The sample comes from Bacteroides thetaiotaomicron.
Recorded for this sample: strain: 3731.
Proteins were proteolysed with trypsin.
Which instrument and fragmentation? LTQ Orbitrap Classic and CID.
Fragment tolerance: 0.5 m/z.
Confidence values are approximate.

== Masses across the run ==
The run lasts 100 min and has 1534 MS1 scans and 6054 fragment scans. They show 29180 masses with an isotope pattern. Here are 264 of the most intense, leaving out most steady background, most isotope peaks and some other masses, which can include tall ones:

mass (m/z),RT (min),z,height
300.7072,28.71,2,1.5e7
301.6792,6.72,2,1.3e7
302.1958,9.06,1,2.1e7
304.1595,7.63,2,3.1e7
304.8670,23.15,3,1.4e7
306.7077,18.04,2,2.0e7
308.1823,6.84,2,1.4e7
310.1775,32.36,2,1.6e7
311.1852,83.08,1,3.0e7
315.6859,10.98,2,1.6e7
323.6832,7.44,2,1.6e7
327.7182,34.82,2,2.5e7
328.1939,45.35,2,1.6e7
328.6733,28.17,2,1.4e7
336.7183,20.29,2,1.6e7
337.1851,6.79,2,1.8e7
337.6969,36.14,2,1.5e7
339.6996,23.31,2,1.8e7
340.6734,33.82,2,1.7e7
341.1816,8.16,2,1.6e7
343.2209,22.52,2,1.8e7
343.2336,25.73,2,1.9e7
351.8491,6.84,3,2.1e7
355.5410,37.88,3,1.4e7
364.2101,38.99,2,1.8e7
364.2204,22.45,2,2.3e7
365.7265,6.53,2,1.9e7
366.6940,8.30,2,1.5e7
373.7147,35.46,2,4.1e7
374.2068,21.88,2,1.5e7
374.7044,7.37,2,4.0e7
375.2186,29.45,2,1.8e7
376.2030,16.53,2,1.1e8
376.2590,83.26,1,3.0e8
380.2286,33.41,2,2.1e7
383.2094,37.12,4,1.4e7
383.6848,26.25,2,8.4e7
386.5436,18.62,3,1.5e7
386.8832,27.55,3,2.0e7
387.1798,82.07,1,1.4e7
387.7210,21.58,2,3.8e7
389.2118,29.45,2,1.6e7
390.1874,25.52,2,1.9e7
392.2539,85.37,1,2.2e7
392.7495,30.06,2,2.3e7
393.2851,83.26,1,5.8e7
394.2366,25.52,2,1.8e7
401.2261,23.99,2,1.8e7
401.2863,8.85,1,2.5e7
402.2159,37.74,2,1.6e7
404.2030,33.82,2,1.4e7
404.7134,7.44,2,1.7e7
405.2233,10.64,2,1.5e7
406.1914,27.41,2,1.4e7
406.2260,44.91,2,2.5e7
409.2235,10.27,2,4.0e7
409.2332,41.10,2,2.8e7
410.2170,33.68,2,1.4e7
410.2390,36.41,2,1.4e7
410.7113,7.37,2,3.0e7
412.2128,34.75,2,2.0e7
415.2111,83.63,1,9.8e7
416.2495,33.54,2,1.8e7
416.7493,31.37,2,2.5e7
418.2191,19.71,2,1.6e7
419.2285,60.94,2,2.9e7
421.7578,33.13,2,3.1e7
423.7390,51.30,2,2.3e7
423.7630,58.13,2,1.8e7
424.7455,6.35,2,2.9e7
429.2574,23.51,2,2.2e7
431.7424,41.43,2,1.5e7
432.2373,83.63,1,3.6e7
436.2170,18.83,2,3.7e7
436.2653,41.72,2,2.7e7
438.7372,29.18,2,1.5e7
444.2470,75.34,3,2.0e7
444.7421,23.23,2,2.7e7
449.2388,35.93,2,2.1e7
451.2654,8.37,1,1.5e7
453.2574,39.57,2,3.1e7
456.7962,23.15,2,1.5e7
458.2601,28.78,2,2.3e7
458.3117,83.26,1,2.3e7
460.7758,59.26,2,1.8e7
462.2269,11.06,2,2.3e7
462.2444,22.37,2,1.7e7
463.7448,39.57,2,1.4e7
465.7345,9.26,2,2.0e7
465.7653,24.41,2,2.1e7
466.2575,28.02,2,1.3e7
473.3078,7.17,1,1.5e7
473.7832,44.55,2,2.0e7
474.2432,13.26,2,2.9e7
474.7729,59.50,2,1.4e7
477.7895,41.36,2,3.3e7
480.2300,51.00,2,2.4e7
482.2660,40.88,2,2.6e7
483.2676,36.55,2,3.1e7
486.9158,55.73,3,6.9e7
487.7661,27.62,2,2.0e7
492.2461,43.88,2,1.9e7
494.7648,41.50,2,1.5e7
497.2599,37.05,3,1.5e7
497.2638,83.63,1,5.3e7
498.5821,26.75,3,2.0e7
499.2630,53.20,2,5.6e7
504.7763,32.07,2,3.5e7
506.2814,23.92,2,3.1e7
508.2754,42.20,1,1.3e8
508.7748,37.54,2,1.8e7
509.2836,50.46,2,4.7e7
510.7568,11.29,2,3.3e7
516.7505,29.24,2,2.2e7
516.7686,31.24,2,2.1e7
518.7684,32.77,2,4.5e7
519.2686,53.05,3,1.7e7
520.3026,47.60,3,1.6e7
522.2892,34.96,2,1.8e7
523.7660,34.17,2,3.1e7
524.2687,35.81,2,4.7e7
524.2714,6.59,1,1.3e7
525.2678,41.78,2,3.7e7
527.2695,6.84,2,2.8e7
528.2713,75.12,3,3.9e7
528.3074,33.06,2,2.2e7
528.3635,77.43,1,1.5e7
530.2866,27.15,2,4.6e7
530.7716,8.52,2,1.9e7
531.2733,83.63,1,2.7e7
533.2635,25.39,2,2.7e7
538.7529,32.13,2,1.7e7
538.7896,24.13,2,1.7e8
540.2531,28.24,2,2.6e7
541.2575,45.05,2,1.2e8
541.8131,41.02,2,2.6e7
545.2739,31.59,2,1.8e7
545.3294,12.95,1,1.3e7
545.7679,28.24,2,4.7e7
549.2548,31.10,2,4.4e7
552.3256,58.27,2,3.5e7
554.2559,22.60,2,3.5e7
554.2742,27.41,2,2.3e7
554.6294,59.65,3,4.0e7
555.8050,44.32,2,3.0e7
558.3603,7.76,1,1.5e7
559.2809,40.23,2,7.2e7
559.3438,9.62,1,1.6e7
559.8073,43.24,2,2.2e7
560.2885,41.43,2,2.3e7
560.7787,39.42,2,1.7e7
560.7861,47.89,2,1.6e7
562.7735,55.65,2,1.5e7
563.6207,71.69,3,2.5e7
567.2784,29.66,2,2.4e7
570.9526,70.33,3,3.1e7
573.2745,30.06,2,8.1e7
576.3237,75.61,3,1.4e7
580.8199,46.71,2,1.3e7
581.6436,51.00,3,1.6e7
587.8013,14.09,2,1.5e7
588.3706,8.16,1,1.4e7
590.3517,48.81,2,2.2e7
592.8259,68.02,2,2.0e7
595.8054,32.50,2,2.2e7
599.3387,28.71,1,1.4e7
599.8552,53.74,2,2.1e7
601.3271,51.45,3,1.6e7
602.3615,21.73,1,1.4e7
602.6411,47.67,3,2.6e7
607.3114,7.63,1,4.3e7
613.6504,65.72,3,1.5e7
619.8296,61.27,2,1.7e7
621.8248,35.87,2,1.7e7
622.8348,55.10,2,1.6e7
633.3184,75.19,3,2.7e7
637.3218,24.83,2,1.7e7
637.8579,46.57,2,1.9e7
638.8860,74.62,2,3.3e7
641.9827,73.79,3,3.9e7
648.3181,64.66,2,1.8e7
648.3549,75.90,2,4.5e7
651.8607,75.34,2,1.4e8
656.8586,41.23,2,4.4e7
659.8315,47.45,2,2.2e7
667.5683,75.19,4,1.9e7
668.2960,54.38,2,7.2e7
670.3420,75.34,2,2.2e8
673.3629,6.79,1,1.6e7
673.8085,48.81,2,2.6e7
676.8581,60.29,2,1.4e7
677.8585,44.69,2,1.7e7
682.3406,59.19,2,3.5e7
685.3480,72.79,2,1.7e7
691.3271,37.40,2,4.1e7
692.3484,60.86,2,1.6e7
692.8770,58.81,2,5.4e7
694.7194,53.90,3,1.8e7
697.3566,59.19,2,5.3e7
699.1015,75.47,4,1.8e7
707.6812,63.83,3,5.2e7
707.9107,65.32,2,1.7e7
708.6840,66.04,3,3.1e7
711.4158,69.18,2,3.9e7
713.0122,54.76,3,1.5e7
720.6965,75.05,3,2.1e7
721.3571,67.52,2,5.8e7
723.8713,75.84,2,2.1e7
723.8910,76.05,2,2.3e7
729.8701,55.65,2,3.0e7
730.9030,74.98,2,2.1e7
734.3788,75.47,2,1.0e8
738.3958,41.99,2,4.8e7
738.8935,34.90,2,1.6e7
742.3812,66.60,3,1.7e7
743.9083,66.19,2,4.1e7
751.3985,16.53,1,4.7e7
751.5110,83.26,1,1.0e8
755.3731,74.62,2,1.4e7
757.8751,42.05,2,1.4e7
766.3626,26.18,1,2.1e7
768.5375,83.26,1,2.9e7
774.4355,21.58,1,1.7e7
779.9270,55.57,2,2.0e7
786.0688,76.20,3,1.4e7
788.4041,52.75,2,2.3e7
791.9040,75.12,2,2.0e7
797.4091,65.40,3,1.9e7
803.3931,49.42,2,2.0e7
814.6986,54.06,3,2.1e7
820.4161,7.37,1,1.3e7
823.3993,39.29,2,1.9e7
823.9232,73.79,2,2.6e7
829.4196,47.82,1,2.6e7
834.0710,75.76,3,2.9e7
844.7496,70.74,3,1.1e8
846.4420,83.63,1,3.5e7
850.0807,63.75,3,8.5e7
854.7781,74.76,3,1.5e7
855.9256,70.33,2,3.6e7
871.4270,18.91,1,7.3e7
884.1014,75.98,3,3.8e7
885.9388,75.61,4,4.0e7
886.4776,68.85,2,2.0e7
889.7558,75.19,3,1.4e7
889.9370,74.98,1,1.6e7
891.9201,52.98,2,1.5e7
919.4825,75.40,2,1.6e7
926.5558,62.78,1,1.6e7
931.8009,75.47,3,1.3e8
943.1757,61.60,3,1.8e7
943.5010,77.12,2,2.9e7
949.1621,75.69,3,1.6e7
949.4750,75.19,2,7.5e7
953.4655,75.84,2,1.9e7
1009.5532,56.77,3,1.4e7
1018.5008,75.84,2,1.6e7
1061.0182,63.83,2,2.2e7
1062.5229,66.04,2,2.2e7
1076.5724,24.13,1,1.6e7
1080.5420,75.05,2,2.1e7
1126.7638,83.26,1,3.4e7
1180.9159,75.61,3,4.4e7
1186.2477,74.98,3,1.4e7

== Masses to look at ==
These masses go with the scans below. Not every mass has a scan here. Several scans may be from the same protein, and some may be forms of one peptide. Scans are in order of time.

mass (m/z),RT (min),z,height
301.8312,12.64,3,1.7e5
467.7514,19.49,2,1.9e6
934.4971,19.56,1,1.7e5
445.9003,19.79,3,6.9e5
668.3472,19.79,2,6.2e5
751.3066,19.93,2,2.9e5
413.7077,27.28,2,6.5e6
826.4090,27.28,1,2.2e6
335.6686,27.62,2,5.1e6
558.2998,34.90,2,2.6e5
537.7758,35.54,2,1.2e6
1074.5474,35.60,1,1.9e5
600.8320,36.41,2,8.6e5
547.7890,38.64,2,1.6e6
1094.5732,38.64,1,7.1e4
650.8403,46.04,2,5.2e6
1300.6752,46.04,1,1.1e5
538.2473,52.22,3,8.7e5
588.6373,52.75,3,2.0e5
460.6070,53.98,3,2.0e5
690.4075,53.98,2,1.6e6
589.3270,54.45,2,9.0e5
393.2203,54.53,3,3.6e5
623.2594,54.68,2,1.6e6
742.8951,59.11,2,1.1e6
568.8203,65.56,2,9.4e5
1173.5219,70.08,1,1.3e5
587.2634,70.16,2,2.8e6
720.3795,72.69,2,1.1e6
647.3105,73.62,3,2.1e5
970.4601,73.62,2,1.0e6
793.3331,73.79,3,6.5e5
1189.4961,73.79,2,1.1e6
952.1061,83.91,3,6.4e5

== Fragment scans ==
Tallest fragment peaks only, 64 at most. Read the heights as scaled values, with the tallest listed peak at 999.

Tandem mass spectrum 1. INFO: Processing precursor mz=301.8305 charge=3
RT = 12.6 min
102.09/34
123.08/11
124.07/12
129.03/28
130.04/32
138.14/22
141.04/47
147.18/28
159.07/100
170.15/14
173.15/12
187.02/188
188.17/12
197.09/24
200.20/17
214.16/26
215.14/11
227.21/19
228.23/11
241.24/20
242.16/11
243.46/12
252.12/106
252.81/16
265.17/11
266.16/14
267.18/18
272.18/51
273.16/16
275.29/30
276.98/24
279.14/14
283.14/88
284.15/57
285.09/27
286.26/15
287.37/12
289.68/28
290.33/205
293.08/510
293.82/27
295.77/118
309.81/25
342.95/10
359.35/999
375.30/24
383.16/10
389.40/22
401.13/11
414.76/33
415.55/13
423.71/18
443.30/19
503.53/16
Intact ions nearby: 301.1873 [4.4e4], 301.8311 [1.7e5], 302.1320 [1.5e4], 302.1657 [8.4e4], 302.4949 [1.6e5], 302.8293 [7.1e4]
Labelled peaks: 147.18 is y1 +K, 275.29 is y2 +K, 252.12 is y4^2+ +LD, 309.81 is y5^2+ +D, 359.35 is y6^2+ +V, 283.14 is y7^3+ +E, 187.02 is b2 +GE, 159.07 is a2
Rank 1: GEVDLDKK (0.99)
From: DUF4251 domain-containing protein (DW011_15595, A0A0N7IAA8)

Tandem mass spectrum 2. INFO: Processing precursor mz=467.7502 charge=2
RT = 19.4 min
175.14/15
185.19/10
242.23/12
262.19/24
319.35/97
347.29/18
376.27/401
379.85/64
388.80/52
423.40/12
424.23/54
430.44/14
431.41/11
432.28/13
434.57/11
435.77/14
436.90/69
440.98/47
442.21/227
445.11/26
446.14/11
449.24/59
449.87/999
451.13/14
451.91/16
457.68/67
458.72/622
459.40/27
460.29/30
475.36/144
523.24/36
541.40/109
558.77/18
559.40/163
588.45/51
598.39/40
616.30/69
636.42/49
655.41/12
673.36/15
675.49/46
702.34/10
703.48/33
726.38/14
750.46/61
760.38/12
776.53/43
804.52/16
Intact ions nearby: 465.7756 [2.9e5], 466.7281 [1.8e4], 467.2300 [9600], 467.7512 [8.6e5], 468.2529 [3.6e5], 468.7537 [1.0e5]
Labelled peaks: 262.19 is y2 +SR, 319.35 is y3 +G, 376.27 is y4 +G, 475.36 is y5 +V, 675.49 is y7 +SL, 776.53 is y8 +T, 388.80 is y8^2+, 460.29 is b5, 559.40 is b6 +V, 616.30 is b7 +G, 379.85 is y8-H2O^2+, 442.21 is b5-H2O, 541.40 is b6-H2O, 598.39 is b7-H2O, 458.72 is precursor-H2O^2+
Rank 1: GTTSLVGGSR (0.99)
From: Corrinoid adenosyltransferase (BT_2760, Q8A443)

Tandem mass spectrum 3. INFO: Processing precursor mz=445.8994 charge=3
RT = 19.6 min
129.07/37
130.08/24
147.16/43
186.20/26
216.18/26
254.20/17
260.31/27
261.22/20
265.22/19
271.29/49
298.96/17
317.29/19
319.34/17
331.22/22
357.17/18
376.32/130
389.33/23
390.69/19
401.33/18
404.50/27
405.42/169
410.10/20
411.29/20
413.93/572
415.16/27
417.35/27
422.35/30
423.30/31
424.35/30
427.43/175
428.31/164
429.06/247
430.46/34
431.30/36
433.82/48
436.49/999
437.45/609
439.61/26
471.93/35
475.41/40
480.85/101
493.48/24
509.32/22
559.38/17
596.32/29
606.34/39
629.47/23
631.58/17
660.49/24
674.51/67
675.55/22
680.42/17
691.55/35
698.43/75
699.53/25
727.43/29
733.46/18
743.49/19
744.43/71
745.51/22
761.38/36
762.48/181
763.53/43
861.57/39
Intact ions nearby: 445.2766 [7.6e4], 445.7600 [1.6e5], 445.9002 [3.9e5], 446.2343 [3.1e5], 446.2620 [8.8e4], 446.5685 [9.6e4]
Against scan 2, this peptide measures about 401.19 Da heavier. Shared peaks include scan 2's y4 and y5. Shifted by that mass: that scan's b5 to 861.57 (b9 here).
Labelled peaks: 376.32 is y4, 475.41 is y5 +V, 331.22 is b7^2+, 861.57 is b9 +SL, 480.85 is b10^2+ +V, 509.32 is b11^2+ +G
Rank 1: TGDKGTTSLVGGSR (0.90)
From: Corrinoid adenosyltransferase (BT_2760, Q8A443)

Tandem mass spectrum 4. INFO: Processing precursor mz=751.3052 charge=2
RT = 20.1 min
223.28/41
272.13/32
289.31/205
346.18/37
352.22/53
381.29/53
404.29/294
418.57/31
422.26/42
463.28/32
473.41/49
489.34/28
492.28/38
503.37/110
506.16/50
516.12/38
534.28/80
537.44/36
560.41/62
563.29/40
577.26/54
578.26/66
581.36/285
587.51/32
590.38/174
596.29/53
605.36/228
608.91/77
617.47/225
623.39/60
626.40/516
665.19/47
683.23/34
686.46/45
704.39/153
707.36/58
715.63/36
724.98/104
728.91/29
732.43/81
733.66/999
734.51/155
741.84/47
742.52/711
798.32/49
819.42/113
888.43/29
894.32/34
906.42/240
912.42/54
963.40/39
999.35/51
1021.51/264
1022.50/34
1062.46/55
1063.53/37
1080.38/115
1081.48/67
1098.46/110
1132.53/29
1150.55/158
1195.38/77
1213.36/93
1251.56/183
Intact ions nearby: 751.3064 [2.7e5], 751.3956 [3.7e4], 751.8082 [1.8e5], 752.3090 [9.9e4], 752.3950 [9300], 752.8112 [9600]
Labelled peaks: 289.31 is y2 +NR, 404.29 is y3 +D, 503.37 is y4 +V, 590.38 is y5 +S, 704.39 is y6 +N, 819.42 is y7 +D, 906.42 is y8 +S, 1021.51 is y9 +D, 1150.55 is y10 +E, 1251.56 is y11 +T, 626.40 is y11^2+, 352.22 is b3 +SYT, 596.29 is b5 +ED, 683.23 is b6 +S, 798.32 is b7 +D, 912.42 is b8 +N, 999.35 is b9 +S, 1098.46 is b10 +V, 272.13 is y2-NH3, 686.46 is y6-H2O, 888.43 is y8-H2O, 1132.53 is y10-H2O, 617.47 is y11-H2O^2+, 463.28 is b4-H2O, 578.26 is b5-H2O, 894.32 is b8-H2O, 223.28 is a2, 742.52 is precursor-H2O^2+, 1022.50 is y9 iso1
Rank 1: SYTEDSDNSVDNR (0.99)
From: a variant or close relative of Helix-turn-helix transcriptional regulator (KHY35_10930, A0A0P0EZM2)

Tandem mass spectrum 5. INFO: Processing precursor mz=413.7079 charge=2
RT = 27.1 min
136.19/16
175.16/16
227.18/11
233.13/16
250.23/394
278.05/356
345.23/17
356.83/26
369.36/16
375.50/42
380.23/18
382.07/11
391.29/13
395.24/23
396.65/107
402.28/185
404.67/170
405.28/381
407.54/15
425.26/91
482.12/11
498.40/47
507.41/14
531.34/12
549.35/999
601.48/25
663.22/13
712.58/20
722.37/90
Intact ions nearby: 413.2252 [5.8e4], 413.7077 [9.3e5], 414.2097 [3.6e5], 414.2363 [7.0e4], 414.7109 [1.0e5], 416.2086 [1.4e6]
Labelled peaks: 345.23 is y3 +PTK, 402.28 is y4 +G, 549.35 is y5 +F, 712.58 is y6 +Y, 356.83 is y6^2+, 278.05 is b2 +NY, 425.26 is b3 +F, 250.23 is a2, 404.67 is precursor-H2O^2+
Rank 1: NYFGPTK (0.95)
From: DUF3575 domain-containing protein (GAN59_17055, A0A6I0S520)

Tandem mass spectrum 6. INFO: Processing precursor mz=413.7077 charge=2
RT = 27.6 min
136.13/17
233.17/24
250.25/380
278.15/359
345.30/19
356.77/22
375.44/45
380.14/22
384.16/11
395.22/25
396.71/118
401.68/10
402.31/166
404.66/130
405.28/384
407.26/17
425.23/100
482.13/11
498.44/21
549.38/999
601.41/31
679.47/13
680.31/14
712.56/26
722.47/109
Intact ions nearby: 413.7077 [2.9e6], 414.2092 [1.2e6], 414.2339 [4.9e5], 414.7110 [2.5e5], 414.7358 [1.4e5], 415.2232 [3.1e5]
The same precursor as scan 5 and at about the same time. Shared peaks include scan 5's b2, b3, y3, y4, y5, y6 and y6^2+.
Labelled peaks: 345.30 is y3 +PTK, 402.31 is y4 +G, 549.38 is y5 +F, 712.56 is y6 +Y, 356.77 is y6^2+, 278.15 is b2 +NY, 425.23 is b3 +F, 680.31 is b6 +GPT, 407.26 is b3-H2O, 250.25 is a2, 404.66 is precursor-H2O^2+, 136.13 is Y immonium
Rank 1: NYFGPTK (0.99)
From: DUF3575 domain-containing protein (GAN59_17055, A0A6I0S520)

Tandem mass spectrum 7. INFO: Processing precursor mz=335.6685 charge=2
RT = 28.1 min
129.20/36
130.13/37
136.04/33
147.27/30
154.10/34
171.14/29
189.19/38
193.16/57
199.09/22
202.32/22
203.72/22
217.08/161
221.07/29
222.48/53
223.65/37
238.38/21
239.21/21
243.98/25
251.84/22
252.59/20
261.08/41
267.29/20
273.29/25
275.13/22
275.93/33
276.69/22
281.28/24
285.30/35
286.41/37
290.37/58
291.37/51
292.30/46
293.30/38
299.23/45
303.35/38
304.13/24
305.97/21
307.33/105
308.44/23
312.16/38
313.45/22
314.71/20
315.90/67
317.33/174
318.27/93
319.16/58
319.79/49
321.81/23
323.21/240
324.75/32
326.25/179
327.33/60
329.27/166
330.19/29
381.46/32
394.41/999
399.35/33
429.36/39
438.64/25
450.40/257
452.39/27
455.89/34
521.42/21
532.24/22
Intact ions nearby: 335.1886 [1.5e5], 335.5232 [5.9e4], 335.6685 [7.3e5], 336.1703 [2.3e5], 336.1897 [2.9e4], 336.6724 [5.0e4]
Labelled peaks: nothing assigned
Rank 1: not identified

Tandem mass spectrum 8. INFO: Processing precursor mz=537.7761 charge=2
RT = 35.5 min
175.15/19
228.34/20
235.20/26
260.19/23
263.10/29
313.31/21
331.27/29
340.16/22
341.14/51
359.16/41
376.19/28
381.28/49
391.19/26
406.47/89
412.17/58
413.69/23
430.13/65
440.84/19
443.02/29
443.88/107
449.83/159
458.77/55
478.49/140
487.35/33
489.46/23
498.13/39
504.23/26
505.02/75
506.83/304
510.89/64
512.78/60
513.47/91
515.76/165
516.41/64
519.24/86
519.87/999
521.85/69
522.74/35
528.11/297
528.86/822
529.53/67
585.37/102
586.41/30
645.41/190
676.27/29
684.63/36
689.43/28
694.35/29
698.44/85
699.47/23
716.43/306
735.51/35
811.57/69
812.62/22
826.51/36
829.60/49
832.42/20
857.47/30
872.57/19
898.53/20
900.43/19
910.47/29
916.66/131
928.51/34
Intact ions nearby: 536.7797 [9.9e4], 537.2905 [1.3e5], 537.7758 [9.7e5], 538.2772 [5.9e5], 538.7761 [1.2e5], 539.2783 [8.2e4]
Labelled peaks: 381.28 is y3 +YAK, 645.41 is y5 +TY, 716.43 is y6 +A, 916.66 is y8 +SL, 359.16 is b4, 694.35 is b7 +ATY, 857.47 is b8 +Y, 928.51 is b9 +A, 698.44 is y6-H2O, 811.57 is y7-H2O, 406.47 is y7-H2O^2+, 898.53 is y8-H2O, 449.83 is y8-H2O^2+, 341.14 is b4-H2O, 513.47 is b6-H2O, 910.47 is b9-H2O, 331.27 is a4, 528.86 is precursor-H2O^2+
Rank 1: GTSLATYYAK (0.99)
From: Biotin carboxyl carrier protein (gcdC_1, A0A174VX62)

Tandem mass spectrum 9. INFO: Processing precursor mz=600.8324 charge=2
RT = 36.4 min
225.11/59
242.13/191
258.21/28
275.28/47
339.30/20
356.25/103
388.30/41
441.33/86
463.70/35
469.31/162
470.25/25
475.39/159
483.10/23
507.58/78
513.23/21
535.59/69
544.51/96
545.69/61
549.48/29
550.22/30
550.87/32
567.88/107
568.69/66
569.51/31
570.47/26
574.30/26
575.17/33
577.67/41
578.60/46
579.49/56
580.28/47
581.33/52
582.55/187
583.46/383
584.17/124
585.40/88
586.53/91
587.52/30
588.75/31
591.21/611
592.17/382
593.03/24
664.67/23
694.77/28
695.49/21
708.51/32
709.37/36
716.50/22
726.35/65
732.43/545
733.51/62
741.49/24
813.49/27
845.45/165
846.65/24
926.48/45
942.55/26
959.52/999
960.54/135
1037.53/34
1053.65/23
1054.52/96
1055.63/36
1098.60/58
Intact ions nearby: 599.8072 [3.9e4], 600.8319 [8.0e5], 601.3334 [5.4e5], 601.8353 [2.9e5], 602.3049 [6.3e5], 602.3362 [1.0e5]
Labelled peaks: 275.28 is y2 +QK, 388.30 is y3 +L, 475.39 is y4 +S, 732.43 is y6 +EQ, 845.45 is y7 +I, 959.52 is y8 +N, 544.51 is y9^2+ +Q, 242.13 is b2 +LQ, 356.25 is b3 +N, 469.31 is b4 +I, 726.35 is b6 +EQ, 813.49 is b7 +S, 926.48 is b8 +L, 1054.52 is b9 +Q, 258.21 is y2-NH3, 942.55 is y8-NH3, 225.11 is b2-NH3, 339.30 is b3-NH3, 581.33 is b5-NH3, 709.37 is b6-NH3, 1037.53 is b9-NH3, 441.33 is a4, 470.25 is b4 iso1, 733.51 is y6 iso1, 846.65 is y7 iso1, 960.54 is y8 iso1, 1055.63 is b9 iso1
Rank 1: LQNIEQSLQK (0.99)
From: Helix-turn-helix transcriptional regulator (KHY35_10930, A0A0P0EZM2)

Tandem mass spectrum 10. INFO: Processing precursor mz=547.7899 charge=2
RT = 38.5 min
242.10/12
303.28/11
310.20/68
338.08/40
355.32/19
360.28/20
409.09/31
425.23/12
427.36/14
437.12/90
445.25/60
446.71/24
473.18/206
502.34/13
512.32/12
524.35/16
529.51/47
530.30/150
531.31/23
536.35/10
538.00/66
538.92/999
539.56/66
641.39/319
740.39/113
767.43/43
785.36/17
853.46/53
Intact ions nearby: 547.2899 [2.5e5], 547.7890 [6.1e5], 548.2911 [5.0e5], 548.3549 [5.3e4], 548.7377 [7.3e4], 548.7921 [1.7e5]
Labelled peaks: 310.20 is y2 +YK, 425.23 is y3 +D, 641.39 is y5 +SE, 740.39 is y6 +V, 853.46 is y7 +I, 524.35 is b5-NH3, 767.43 is b7-H2O, 538.92 is precursor-H2O^2+
Rank 1: QLIVSEDYK (0.99)
From: DUF4251 domain-containing protein (DW011_15595, A0A0N7IAA8)

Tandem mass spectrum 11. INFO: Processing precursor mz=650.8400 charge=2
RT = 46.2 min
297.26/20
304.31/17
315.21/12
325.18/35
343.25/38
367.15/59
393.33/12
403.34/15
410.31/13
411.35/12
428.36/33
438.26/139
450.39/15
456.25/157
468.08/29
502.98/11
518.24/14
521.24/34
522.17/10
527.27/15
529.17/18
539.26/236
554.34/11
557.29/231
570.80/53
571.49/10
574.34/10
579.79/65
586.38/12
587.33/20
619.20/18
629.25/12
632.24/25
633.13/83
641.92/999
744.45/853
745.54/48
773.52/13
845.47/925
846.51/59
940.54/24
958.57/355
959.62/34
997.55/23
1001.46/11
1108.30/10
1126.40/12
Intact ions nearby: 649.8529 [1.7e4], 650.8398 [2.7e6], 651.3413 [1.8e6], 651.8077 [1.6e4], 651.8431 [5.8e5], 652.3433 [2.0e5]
Labelled peaks: 744.45 is y6, 845.47 is y7 +T, 958.57 is y8 +L, 579.79 is y10^2+ +SI, 343.25 is b4, 456.25 is b5 +L, 557.29 is b6 +T, 997.55 is b10, 940.54 is y8-H2O, 570.80 is y10-H2O^2+, 325.18 is b4-H2O, 438.26 is b5-H2O, 539.26 is b6-H2O, 428.36 is a5, 641.92 is precursor-H2O^2+, 745.54 is y6 iso1, 846.51 is y7 iso1, 959.62 is y8 iso1
Rank 1: AASILTPEDVER (0.99)
From: Corrinoid adenosyltransferase (BT_2760, Q8A443)

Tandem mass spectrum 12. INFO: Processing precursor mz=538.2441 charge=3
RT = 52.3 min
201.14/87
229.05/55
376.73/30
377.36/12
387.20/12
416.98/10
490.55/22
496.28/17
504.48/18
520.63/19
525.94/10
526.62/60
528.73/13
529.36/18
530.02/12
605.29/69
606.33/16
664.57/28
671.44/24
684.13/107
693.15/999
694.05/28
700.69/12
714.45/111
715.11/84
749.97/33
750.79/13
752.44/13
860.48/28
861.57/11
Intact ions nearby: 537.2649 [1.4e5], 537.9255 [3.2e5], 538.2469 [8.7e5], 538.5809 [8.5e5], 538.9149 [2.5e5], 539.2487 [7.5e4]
Labelled peaks: 664.57 is y11^2+, 693.15 is y12^2+ +G, 229.05 is b2 +DI, 715.11 is b6-H2O, 201.14 is a2, 684.13 is y12-H2O^2+ or y12-NH3^2+
Rank 1: DIGYHFPDTAGEYK (0.60)
From: 2-C-methyl-D-erythritol 2,4-cyclodiphosphate synthase (ispF, Q8A0Y7), if the peptide is right

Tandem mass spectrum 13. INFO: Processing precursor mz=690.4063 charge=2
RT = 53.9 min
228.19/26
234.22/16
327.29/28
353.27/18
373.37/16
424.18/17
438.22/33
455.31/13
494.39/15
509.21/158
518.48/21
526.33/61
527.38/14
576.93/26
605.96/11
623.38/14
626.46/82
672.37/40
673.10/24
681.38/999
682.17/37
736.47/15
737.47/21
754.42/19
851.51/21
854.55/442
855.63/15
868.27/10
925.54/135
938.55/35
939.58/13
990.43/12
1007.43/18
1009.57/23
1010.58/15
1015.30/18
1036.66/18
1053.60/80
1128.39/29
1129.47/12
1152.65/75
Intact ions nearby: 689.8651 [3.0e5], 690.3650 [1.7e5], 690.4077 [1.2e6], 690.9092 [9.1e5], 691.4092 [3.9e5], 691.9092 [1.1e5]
Labelled peaks: 626.46 is y6, 854.55 is y8 +PM, 925.54 is y9 +A, 1053.60 is y10 +Q, 1152.65 is y11 +V, 576.93 is y11^2+, 228.19 is b2 +QV, 327.29 is b3 +V, 526.33 is b5 +QA, 623.38 is b6 +P, 754.42 is b7 +M, 851.51 is b8 +P, 438.22 is b4-NH3, 509.21 is b5-NH3, 737.47 is b7-NH3, 681.38 is precursor-H2O^2+, 527.38 is b5 iso1, 855.63 is y8 iso1
Rank 1: QVVQAPMPGVILK (0.99)
From: Biotin carboxyl carrier protein (gcdC_1, A0A174VX62)

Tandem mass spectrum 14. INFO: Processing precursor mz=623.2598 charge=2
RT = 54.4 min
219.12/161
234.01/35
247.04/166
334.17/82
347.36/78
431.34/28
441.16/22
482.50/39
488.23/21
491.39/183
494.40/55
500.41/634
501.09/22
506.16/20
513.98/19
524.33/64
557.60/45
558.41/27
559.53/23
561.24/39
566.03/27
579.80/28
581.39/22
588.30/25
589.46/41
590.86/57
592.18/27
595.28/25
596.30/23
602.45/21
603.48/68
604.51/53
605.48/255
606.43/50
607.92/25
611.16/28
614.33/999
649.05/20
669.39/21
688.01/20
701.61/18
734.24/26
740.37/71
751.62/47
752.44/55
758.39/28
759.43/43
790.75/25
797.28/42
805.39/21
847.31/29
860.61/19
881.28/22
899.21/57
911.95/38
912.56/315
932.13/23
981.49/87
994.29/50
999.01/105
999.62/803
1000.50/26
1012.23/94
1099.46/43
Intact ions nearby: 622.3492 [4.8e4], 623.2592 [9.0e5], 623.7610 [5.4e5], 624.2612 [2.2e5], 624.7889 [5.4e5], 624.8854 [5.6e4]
Labelled peaks: nothing assigned
Rank 1: unknown

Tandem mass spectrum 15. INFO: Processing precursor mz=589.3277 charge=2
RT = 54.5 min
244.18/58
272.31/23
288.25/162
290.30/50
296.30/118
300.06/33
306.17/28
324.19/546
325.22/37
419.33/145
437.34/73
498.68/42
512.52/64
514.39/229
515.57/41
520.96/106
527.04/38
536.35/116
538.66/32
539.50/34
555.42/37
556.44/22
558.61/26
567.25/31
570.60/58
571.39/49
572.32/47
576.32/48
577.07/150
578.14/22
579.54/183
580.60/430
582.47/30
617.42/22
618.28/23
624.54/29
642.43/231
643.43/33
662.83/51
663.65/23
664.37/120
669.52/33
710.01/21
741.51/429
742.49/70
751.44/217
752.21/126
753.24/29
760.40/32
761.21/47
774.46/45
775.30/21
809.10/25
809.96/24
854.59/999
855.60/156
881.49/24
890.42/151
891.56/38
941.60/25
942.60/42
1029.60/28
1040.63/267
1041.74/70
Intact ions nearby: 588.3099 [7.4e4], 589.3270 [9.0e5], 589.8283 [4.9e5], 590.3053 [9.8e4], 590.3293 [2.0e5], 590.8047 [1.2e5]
Labelled peaks: 288.25 is y2 +LR, 514.39 is y4 +PE, 642.43 is y5 +Q, 741.51 is y6 +V, 854.59 is y7 +L, 1040.63 is y8 +W, 520.96 is y8^2+, 324.19 is b2 +HW, 437.34 is b3 +L, 536.35 is b4 +V, 664.37 is b5 +Q, 890.42 is b7 +PE, 306.17 is b2-H2O, 419.33 is b3-H2O, 296.30 is a2, 580.60 is precursor-H2O^2+, 515.57 is y4 iso1, 643.43 is y5 iso1, 742.49 is y6 iso1, 855.60 is y7 iso1, 891.56 is b7 iso1, 1041.74 is y8 iso1
Rank 1: HWLVQPELR (0.99)
From: DUF3575 domain-containing protein (GAN59_17055, A0A6I0S520)

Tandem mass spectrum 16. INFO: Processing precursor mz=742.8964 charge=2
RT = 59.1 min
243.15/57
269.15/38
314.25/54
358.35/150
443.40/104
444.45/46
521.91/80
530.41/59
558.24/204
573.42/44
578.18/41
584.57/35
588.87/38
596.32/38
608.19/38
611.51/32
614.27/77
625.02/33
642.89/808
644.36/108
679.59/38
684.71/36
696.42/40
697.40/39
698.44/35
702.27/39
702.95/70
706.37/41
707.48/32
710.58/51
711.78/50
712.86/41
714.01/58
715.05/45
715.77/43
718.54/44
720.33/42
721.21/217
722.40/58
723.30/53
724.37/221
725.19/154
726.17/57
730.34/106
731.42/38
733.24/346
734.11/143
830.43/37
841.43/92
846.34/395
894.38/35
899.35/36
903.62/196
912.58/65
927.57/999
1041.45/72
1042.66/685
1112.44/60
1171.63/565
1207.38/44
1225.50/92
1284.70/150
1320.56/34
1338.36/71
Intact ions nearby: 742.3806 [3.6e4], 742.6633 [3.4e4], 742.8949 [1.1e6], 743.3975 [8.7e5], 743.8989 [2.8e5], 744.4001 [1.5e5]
Labelled peaks: 573.42 is y5, 644.36 is y6 +A, 358.35 is y7^2+ +A, 830.43 is y8 +D, 927.57 is y9 +P, 1042.66 is y10 +D, 521.91 is y10^2+, 1171.63 is y11 +E, 1284.70 is y12 +I, 642.89 is y12^2+, 314.25 is b3 +SII, 443.40 is b4 +E, 558.24 is b5 +D, 841.43 is b8 +PDA, 912.58 is b9 +A, 1041.45 is b10 +E, 1112.44 is b11 +A, 1225.50 is b12 +I, 243.15 is y2-NH3, 894.38 is b9-H2O, 1320.56 is b13-H2O, 530.41 is a5
Rank 1: SIIEDPDAAEAIIK (0.99)
From: DUF4840 domain-containing protein (K0H07_15570, A0AAW4ZAV0)

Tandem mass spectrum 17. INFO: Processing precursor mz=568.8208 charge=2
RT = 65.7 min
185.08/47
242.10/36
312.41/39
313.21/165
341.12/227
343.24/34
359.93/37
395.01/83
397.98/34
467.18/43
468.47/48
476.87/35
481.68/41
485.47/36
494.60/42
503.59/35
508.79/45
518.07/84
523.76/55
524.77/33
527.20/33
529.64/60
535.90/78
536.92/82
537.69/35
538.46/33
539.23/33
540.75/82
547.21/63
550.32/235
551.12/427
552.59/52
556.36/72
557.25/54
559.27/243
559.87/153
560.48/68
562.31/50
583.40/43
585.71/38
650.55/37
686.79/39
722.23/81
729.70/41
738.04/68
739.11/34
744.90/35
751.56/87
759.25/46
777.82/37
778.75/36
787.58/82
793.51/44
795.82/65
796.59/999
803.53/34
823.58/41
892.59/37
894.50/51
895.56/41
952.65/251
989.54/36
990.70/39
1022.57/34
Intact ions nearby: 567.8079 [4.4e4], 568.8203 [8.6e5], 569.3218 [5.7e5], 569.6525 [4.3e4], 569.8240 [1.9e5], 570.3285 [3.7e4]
Labelled peaks: 552.59 is y4, 796.59 is y6 +PF, 952.65 is y8 +GV, 341.12 is b4, 990.70 is b9, 313.21 is a4, 559.87 is precursor-H2O^2+
Rank 1: ALGVPFEYLK (0.95)
From: Helix-turn-helix transcriptional regulator (KHY35_10930, A0A0P0EZM2)

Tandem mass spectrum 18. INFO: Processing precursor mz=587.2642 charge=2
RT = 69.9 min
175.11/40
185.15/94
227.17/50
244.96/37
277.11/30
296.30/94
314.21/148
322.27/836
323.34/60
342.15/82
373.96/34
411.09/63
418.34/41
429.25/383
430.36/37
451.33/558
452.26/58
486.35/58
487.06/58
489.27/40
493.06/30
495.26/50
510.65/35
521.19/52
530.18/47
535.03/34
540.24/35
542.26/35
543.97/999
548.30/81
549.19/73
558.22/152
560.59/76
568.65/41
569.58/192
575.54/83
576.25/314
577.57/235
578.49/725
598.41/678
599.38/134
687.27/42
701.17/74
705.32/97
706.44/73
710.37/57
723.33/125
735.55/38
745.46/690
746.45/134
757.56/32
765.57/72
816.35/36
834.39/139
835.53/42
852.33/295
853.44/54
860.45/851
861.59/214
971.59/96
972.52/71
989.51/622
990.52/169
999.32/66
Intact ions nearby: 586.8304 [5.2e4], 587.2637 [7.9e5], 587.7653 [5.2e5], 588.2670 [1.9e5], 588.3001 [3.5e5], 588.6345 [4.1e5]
Labelled peaks: 175.11 is y1 +R, 322.27 is y2 +F, 451.33 is y3 +E, 598.41 is y4 +F, 745.46 is y5 +F, 860.45 is y6 +D, 989.51 is y7 +E, 495.26 is y7^2+, 543.97 is y8^2+ +P, 185.15 is b2 +SP, 314.21 is b3 +E, 429.25 is b4 +D, 576.25 is b5 +F, 723.33 is b6 +F, 852.33 is b7 +E, 296.30 is b3-H2O, 558.22 is b5-H2O, 705.32 is b6-H2O, 834.39 is b7-H2O, 548.30 is a5, 578.49 is precursor-H2O^2+, 430.36 is b4 iso1, 452.26 is y3 iso1, 599.38 is y4 iso1, 746.45 is y5 iso1, 835.53 is b7-H2O iso1, 853.44 is b7 iso1, 861.59 is y6 iso1, 990.52 is y7 iso1
Rank 1: SPEDFFEFR (0.99)
From: DUF4251 domain-containing protein (DW011_15595, A0A0N7IAA8)

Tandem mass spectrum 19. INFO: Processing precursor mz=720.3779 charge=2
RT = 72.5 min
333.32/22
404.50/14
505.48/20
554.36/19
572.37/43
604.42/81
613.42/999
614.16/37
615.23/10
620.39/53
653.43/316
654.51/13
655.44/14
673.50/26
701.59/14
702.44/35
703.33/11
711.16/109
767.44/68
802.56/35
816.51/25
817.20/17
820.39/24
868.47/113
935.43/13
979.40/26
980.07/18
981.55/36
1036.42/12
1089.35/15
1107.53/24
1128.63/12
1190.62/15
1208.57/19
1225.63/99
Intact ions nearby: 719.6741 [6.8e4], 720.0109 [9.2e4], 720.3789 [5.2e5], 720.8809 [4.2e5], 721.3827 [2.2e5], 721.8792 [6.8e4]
Labelled peaks: 333.32 is y3 +TGR, 620.39 is y6 +DTA, 767.44 is y7 +F, 868.47 is y8 +T, 981.55 is y9 +I, 1225.63 is y11 +PF, 613.42 is y11^2+, 572.37 is b5, 673.50 is b6 +T, 820.39 is b7 +F, 1107.53 is b10 +DTA, 604.42 is y11-H2O^2+, 802.56 is b7-H2O, 711.16 is precursor-H2O^2+
Rank 1: TLPFITFDTATGR (0.99)
From: META domain-containing protein (K0H07_02625, A0AAW4YZL9)

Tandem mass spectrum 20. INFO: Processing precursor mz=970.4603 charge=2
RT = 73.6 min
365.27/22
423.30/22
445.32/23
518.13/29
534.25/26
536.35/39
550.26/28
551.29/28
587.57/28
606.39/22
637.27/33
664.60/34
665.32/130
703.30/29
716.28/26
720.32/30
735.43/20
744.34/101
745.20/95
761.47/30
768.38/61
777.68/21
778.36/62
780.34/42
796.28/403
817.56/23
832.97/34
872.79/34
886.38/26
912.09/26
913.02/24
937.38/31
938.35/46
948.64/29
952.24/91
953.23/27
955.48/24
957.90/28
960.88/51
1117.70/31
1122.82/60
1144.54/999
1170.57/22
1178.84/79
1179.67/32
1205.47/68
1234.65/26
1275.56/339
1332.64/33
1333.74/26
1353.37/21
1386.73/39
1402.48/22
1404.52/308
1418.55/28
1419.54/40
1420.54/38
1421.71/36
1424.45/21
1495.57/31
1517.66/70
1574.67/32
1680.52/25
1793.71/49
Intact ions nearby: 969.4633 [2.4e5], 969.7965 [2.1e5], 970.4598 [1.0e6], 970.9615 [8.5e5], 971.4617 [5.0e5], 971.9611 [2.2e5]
Labelled peaks: 445.32 is y4, 716.28 is y7 +EAA, 1144.54 is y11, 1275.56 is y12 +M, 1404.52 is y13 +E, 1517.66 is y14 +I, 832.97 is y15^2+ +F, 423.30 is b4, 536.35 is b5 +I, 665.32 is b6 +E, 796.28 is b7 +M, 1424.45 is b13, 1495.57 is b14 +A, 1793.71 is b17 +NAI, 778.36 is b7-H2O, 637.27 is a6, 768.38 is a7
Rank 1: GFAFIEMPDDTEAANAIK (0.99)
From: RNA-binding protein (BatF92_22070, A0A679HKN9)

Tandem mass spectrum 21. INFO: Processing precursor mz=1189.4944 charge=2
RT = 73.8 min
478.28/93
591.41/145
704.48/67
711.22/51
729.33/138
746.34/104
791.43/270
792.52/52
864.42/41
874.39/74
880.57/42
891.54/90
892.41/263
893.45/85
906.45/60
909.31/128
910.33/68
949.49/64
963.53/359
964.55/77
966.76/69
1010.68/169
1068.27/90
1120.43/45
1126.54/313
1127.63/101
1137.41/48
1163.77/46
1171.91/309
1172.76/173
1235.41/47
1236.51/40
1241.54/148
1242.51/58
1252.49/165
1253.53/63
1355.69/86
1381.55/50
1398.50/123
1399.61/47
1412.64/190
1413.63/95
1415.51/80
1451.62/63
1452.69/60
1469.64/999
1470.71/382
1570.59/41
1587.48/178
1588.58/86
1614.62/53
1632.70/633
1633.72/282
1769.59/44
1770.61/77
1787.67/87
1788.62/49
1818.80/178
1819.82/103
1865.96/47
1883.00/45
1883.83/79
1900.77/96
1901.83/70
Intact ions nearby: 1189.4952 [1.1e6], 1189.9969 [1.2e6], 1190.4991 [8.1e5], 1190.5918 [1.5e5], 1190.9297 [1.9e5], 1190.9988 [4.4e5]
Labelled peaks: 478.28 is y4, 591.41 is y5 +L, 704.48 is y6 +L, 791.43 is y7 +S, 906.45 is y8 +D, 963.53 is y9 +G, 1126.54 is y10 +Y, 1241.54 is y11 +D, 1355.69 is y12 +N, 1412.64 is y13 +G, 1469.64 is y14 +G, 1632.70 is y15 +Y, 1818.80 is y16 +W, 1010.68 is y18^2+ +SN, 1068.27 is y19^2+ +D, 746.34 is b6, 909.31 is b7 +Y, 1137.41 is b10 +GGN, 1252.49 is b11 +D, 1415.51 is b12 +Y, 1587.48 is b14 +GD, 1787.67 is b16 +SL, 1900.77 is b17 +L, 1451.62 is y14-H2O, 1614.62 is y15-H2O, 729.33 is b6-NH3, 892.41 is b7-NH3, 949.49 is b8-NH3, 1120.43 is b10-NH3, 1235.41 is b11-NH3, 1398.50 is b12-NH3, 1570.59 is b14-NH3, 1769.59 is b16-H2O, 1770.61 is b16-NH3, 1883.83 is b17-NH3, 792.52 is y7 iso1, 893.45 is b7-NH3 iso1, 910.33 is b7 iso1, 964.55 is y9 iso1, 1127.63 is y10 iso1, 1236.51 is b11-NH3 iso1, 1242.51 is y11 iso1, 1253.53 is b11 iso1, 1399.61 is b12-NH3 iso1, 1413.63 is y13 iso1, 1470.71 is y14 iso1, 1588.58 is b14 iso1, 1633.72 is y15 iso1, 1788.62 is b16 iso1, 1819.82 is y16 iso1, 1901.83 is b17 iso1
Rank 1: GWDSNWYGGNDYGDSLLEDSK (0.99)
From: Small ribosomal subunit protein uS3 (rpsC, Q8A482)

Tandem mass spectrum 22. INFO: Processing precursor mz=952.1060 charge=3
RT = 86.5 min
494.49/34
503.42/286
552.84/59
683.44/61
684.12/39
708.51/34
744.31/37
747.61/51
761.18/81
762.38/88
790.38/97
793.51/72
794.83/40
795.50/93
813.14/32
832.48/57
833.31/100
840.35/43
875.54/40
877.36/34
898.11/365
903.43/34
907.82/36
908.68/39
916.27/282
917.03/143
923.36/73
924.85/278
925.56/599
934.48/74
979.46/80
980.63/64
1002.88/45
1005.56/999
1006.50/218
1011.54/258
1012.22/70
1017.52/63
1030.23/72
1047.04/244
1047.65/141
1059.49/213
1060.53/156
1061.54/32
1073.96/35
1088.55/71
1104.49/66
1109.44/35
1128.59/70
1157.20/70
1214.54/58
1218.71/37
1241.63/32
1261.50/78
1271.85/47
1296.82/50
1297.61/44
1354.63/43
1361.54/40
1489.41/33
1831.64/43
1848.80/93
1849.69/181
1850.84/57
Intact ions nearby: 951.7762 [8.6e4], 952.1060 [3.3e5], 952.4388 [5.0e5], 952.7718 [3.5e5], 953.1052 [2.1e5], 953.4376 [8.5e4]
Labelled peaks: 934.48 is y9, 923.36 is b9, 1218.71 is b12 +AHS, 916.27 is y9-H2O
Rank 1: WALGSSSSFAHSAASSDPSSQASPFAASR (0.40)
From: Competence protein (ERS852557_00115, A0A174LXR6), if the peptide is right

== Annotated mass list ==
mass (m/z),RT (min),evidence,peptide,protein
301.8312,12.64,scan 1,GEVDLDKK,DUF4251 domain-containing protein (A0A0N7IAA8)
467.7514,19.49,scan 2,GTTSLVGGSR,Corrinoid adenosyltransferase (Q8A443)
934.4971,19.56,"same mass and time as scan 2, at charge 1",GTTSLVGGSR,Corrinoid adenosyltransferase (Q8A443)
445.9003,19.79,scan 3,TGDKGTTSLVGGSR,Corrinoid adenosyltransferase (Q8A443)
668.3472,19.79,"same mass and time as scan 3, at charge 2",TGDKGTTSLVGGSR,Corrinoid adenosyltransferase (Q8A443)
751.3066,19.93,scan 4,SYTEDSDNSVDNR,a variant or close relative of Helix-turn-helix transcriptional regulator (A0A0P0EZM2)
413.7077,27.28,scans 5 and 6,NYFGPTK,DUF3575 domain-containing protein (A0A6I0S520)
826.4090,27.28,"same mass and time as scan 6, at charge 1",NYFGPTK,DUF3575 domain-containing protein (A0A6I0S520)
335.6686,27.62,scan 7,unlabelled,-
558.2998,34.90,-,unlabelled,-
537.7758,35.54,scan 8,GTSLATYYAK,Biotin carboxyl carrier protein (A0A174VX62)
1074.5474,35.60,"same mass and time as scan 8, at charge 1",GTSLATYYAK,Biotin carboxyl carrier protein (A0A174VX62)
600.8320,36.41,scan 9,LQNIEQSLQK,Helix-turn-helix transcriptional regulator (A0A0P0EZM2)
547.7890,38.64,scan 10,QLIVSEDYK,DUF4251 domain-containing protein (A0A0N7IAA8)
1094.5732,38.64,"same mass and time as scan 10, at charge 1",QLIVSEDYK,DUF4251 domain-containing protein (A0A0N7IAA8)
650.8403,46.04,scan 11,AASILTPEDVER,Corrinoid adenosyltransferase (Q8A443)
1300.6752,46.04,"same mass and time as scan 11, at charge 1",AASILTPEDVER,Corrinoid adenosyltransferase (Q8A443)
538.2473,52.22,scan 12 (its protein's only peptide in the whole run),DIGYHFPDTAGEYK (uncertain),"ispF, if the peptide is right (rests on one peptide)"
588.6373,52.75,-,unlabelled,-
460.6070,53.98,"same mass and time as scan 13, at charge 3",QVVQAPMPGVILK,Biotin carboxyl carrier protein (A0A174VX62)
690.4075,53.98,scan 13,QVVQAPMPGVILK,Biotin carboxyl carrier protein (A0A174VX62)
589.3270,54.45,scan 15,HWLVQPELR,DUF3575 domain-containing protein (A0A6I0S520)
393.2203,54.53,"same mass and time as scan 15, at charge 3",HWLVQPELR,DUF3575 domain-containing protein (A0A6I0S520)
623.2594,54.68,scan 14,unlabelled,-
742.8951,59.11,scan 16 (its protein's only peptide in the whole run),SIIEDPDAAEAIIK,DUF4840 domain-containing protein (A0AAW4ZAV0) (rests on one peptide)
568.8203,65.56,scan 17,ALGVPFEYLK,Helix-turn-helix transcriptional regulator (A0A0P0EZM2)
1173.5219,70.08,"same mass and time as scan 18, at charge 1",SPEDFFEFR,DUF4251 domain-containing protein (A0A0N7IAA8)
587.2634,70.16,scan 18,SPEDFFEFR,DUF4251 domain-containing protein (A0A0N7IAA8)
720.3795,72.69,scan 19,TLPFITFDTATGR,META domain-containing protein (A0AAW4YZL9)
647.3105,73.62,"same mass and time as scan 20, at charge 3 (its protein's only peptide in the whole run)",GFAFIEMPDDTEAANAIK,RNA-binding protein (A0A679HKN9) (rests on one peptide)
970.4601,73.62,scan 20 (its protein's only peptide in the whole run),GFAFIEMPDDTEAANAIK,RNA-binding protein (A0A679HKN9) (rests on one peptide)
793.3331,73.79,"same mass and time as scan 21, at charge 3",GWDSNWYGGNDYGDSLLEDSK,rpsC
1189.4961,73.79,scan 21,GWDSNWYGGNDYGDSLLEDSK,rpsC
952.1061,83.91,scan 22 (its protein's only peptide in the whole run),WALGSSSSFAHSAASSDPSSQASPFAASR (only a guess),"Competence protein (A0A174LXR6), if the peptide is right (rests on one peptide)"

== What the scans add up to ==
- Scans 1, 10 and 18: 3 peptides of DUF4251 domain-containing protein (DW011_15595, A0A0N7IAA8). These scans cover residues 39-47, 124-132 and 157-164 of its 164 residues.
- Scans 2, 3 and 11: 3 peptides of Corrinoid adenosyltransferase (BT_2760, Q8A443). These scans cover residues 10-23 and 85-96 of its 187 residues.
- Scans 4, 9 and 17: 3 peptides of Helix-turn-helix transcriptional regulator (KHY35_10930, A0A0P0EZM2) or of its close relatives.
- Scans 5, 6 and 15: 2 peptides of DUF3575 domain-containing protein (GAN59_17055, A0A6I0S520). These scans cover residues 81-89 and 179-185 of its 195 residues.
- Scans 8 and 13: 2 peptides of Biotin carboxyl carrier protein (gcdC_1, A0A174VX62). These scans cover residues 2-11 and 106-118 of its 174 residues.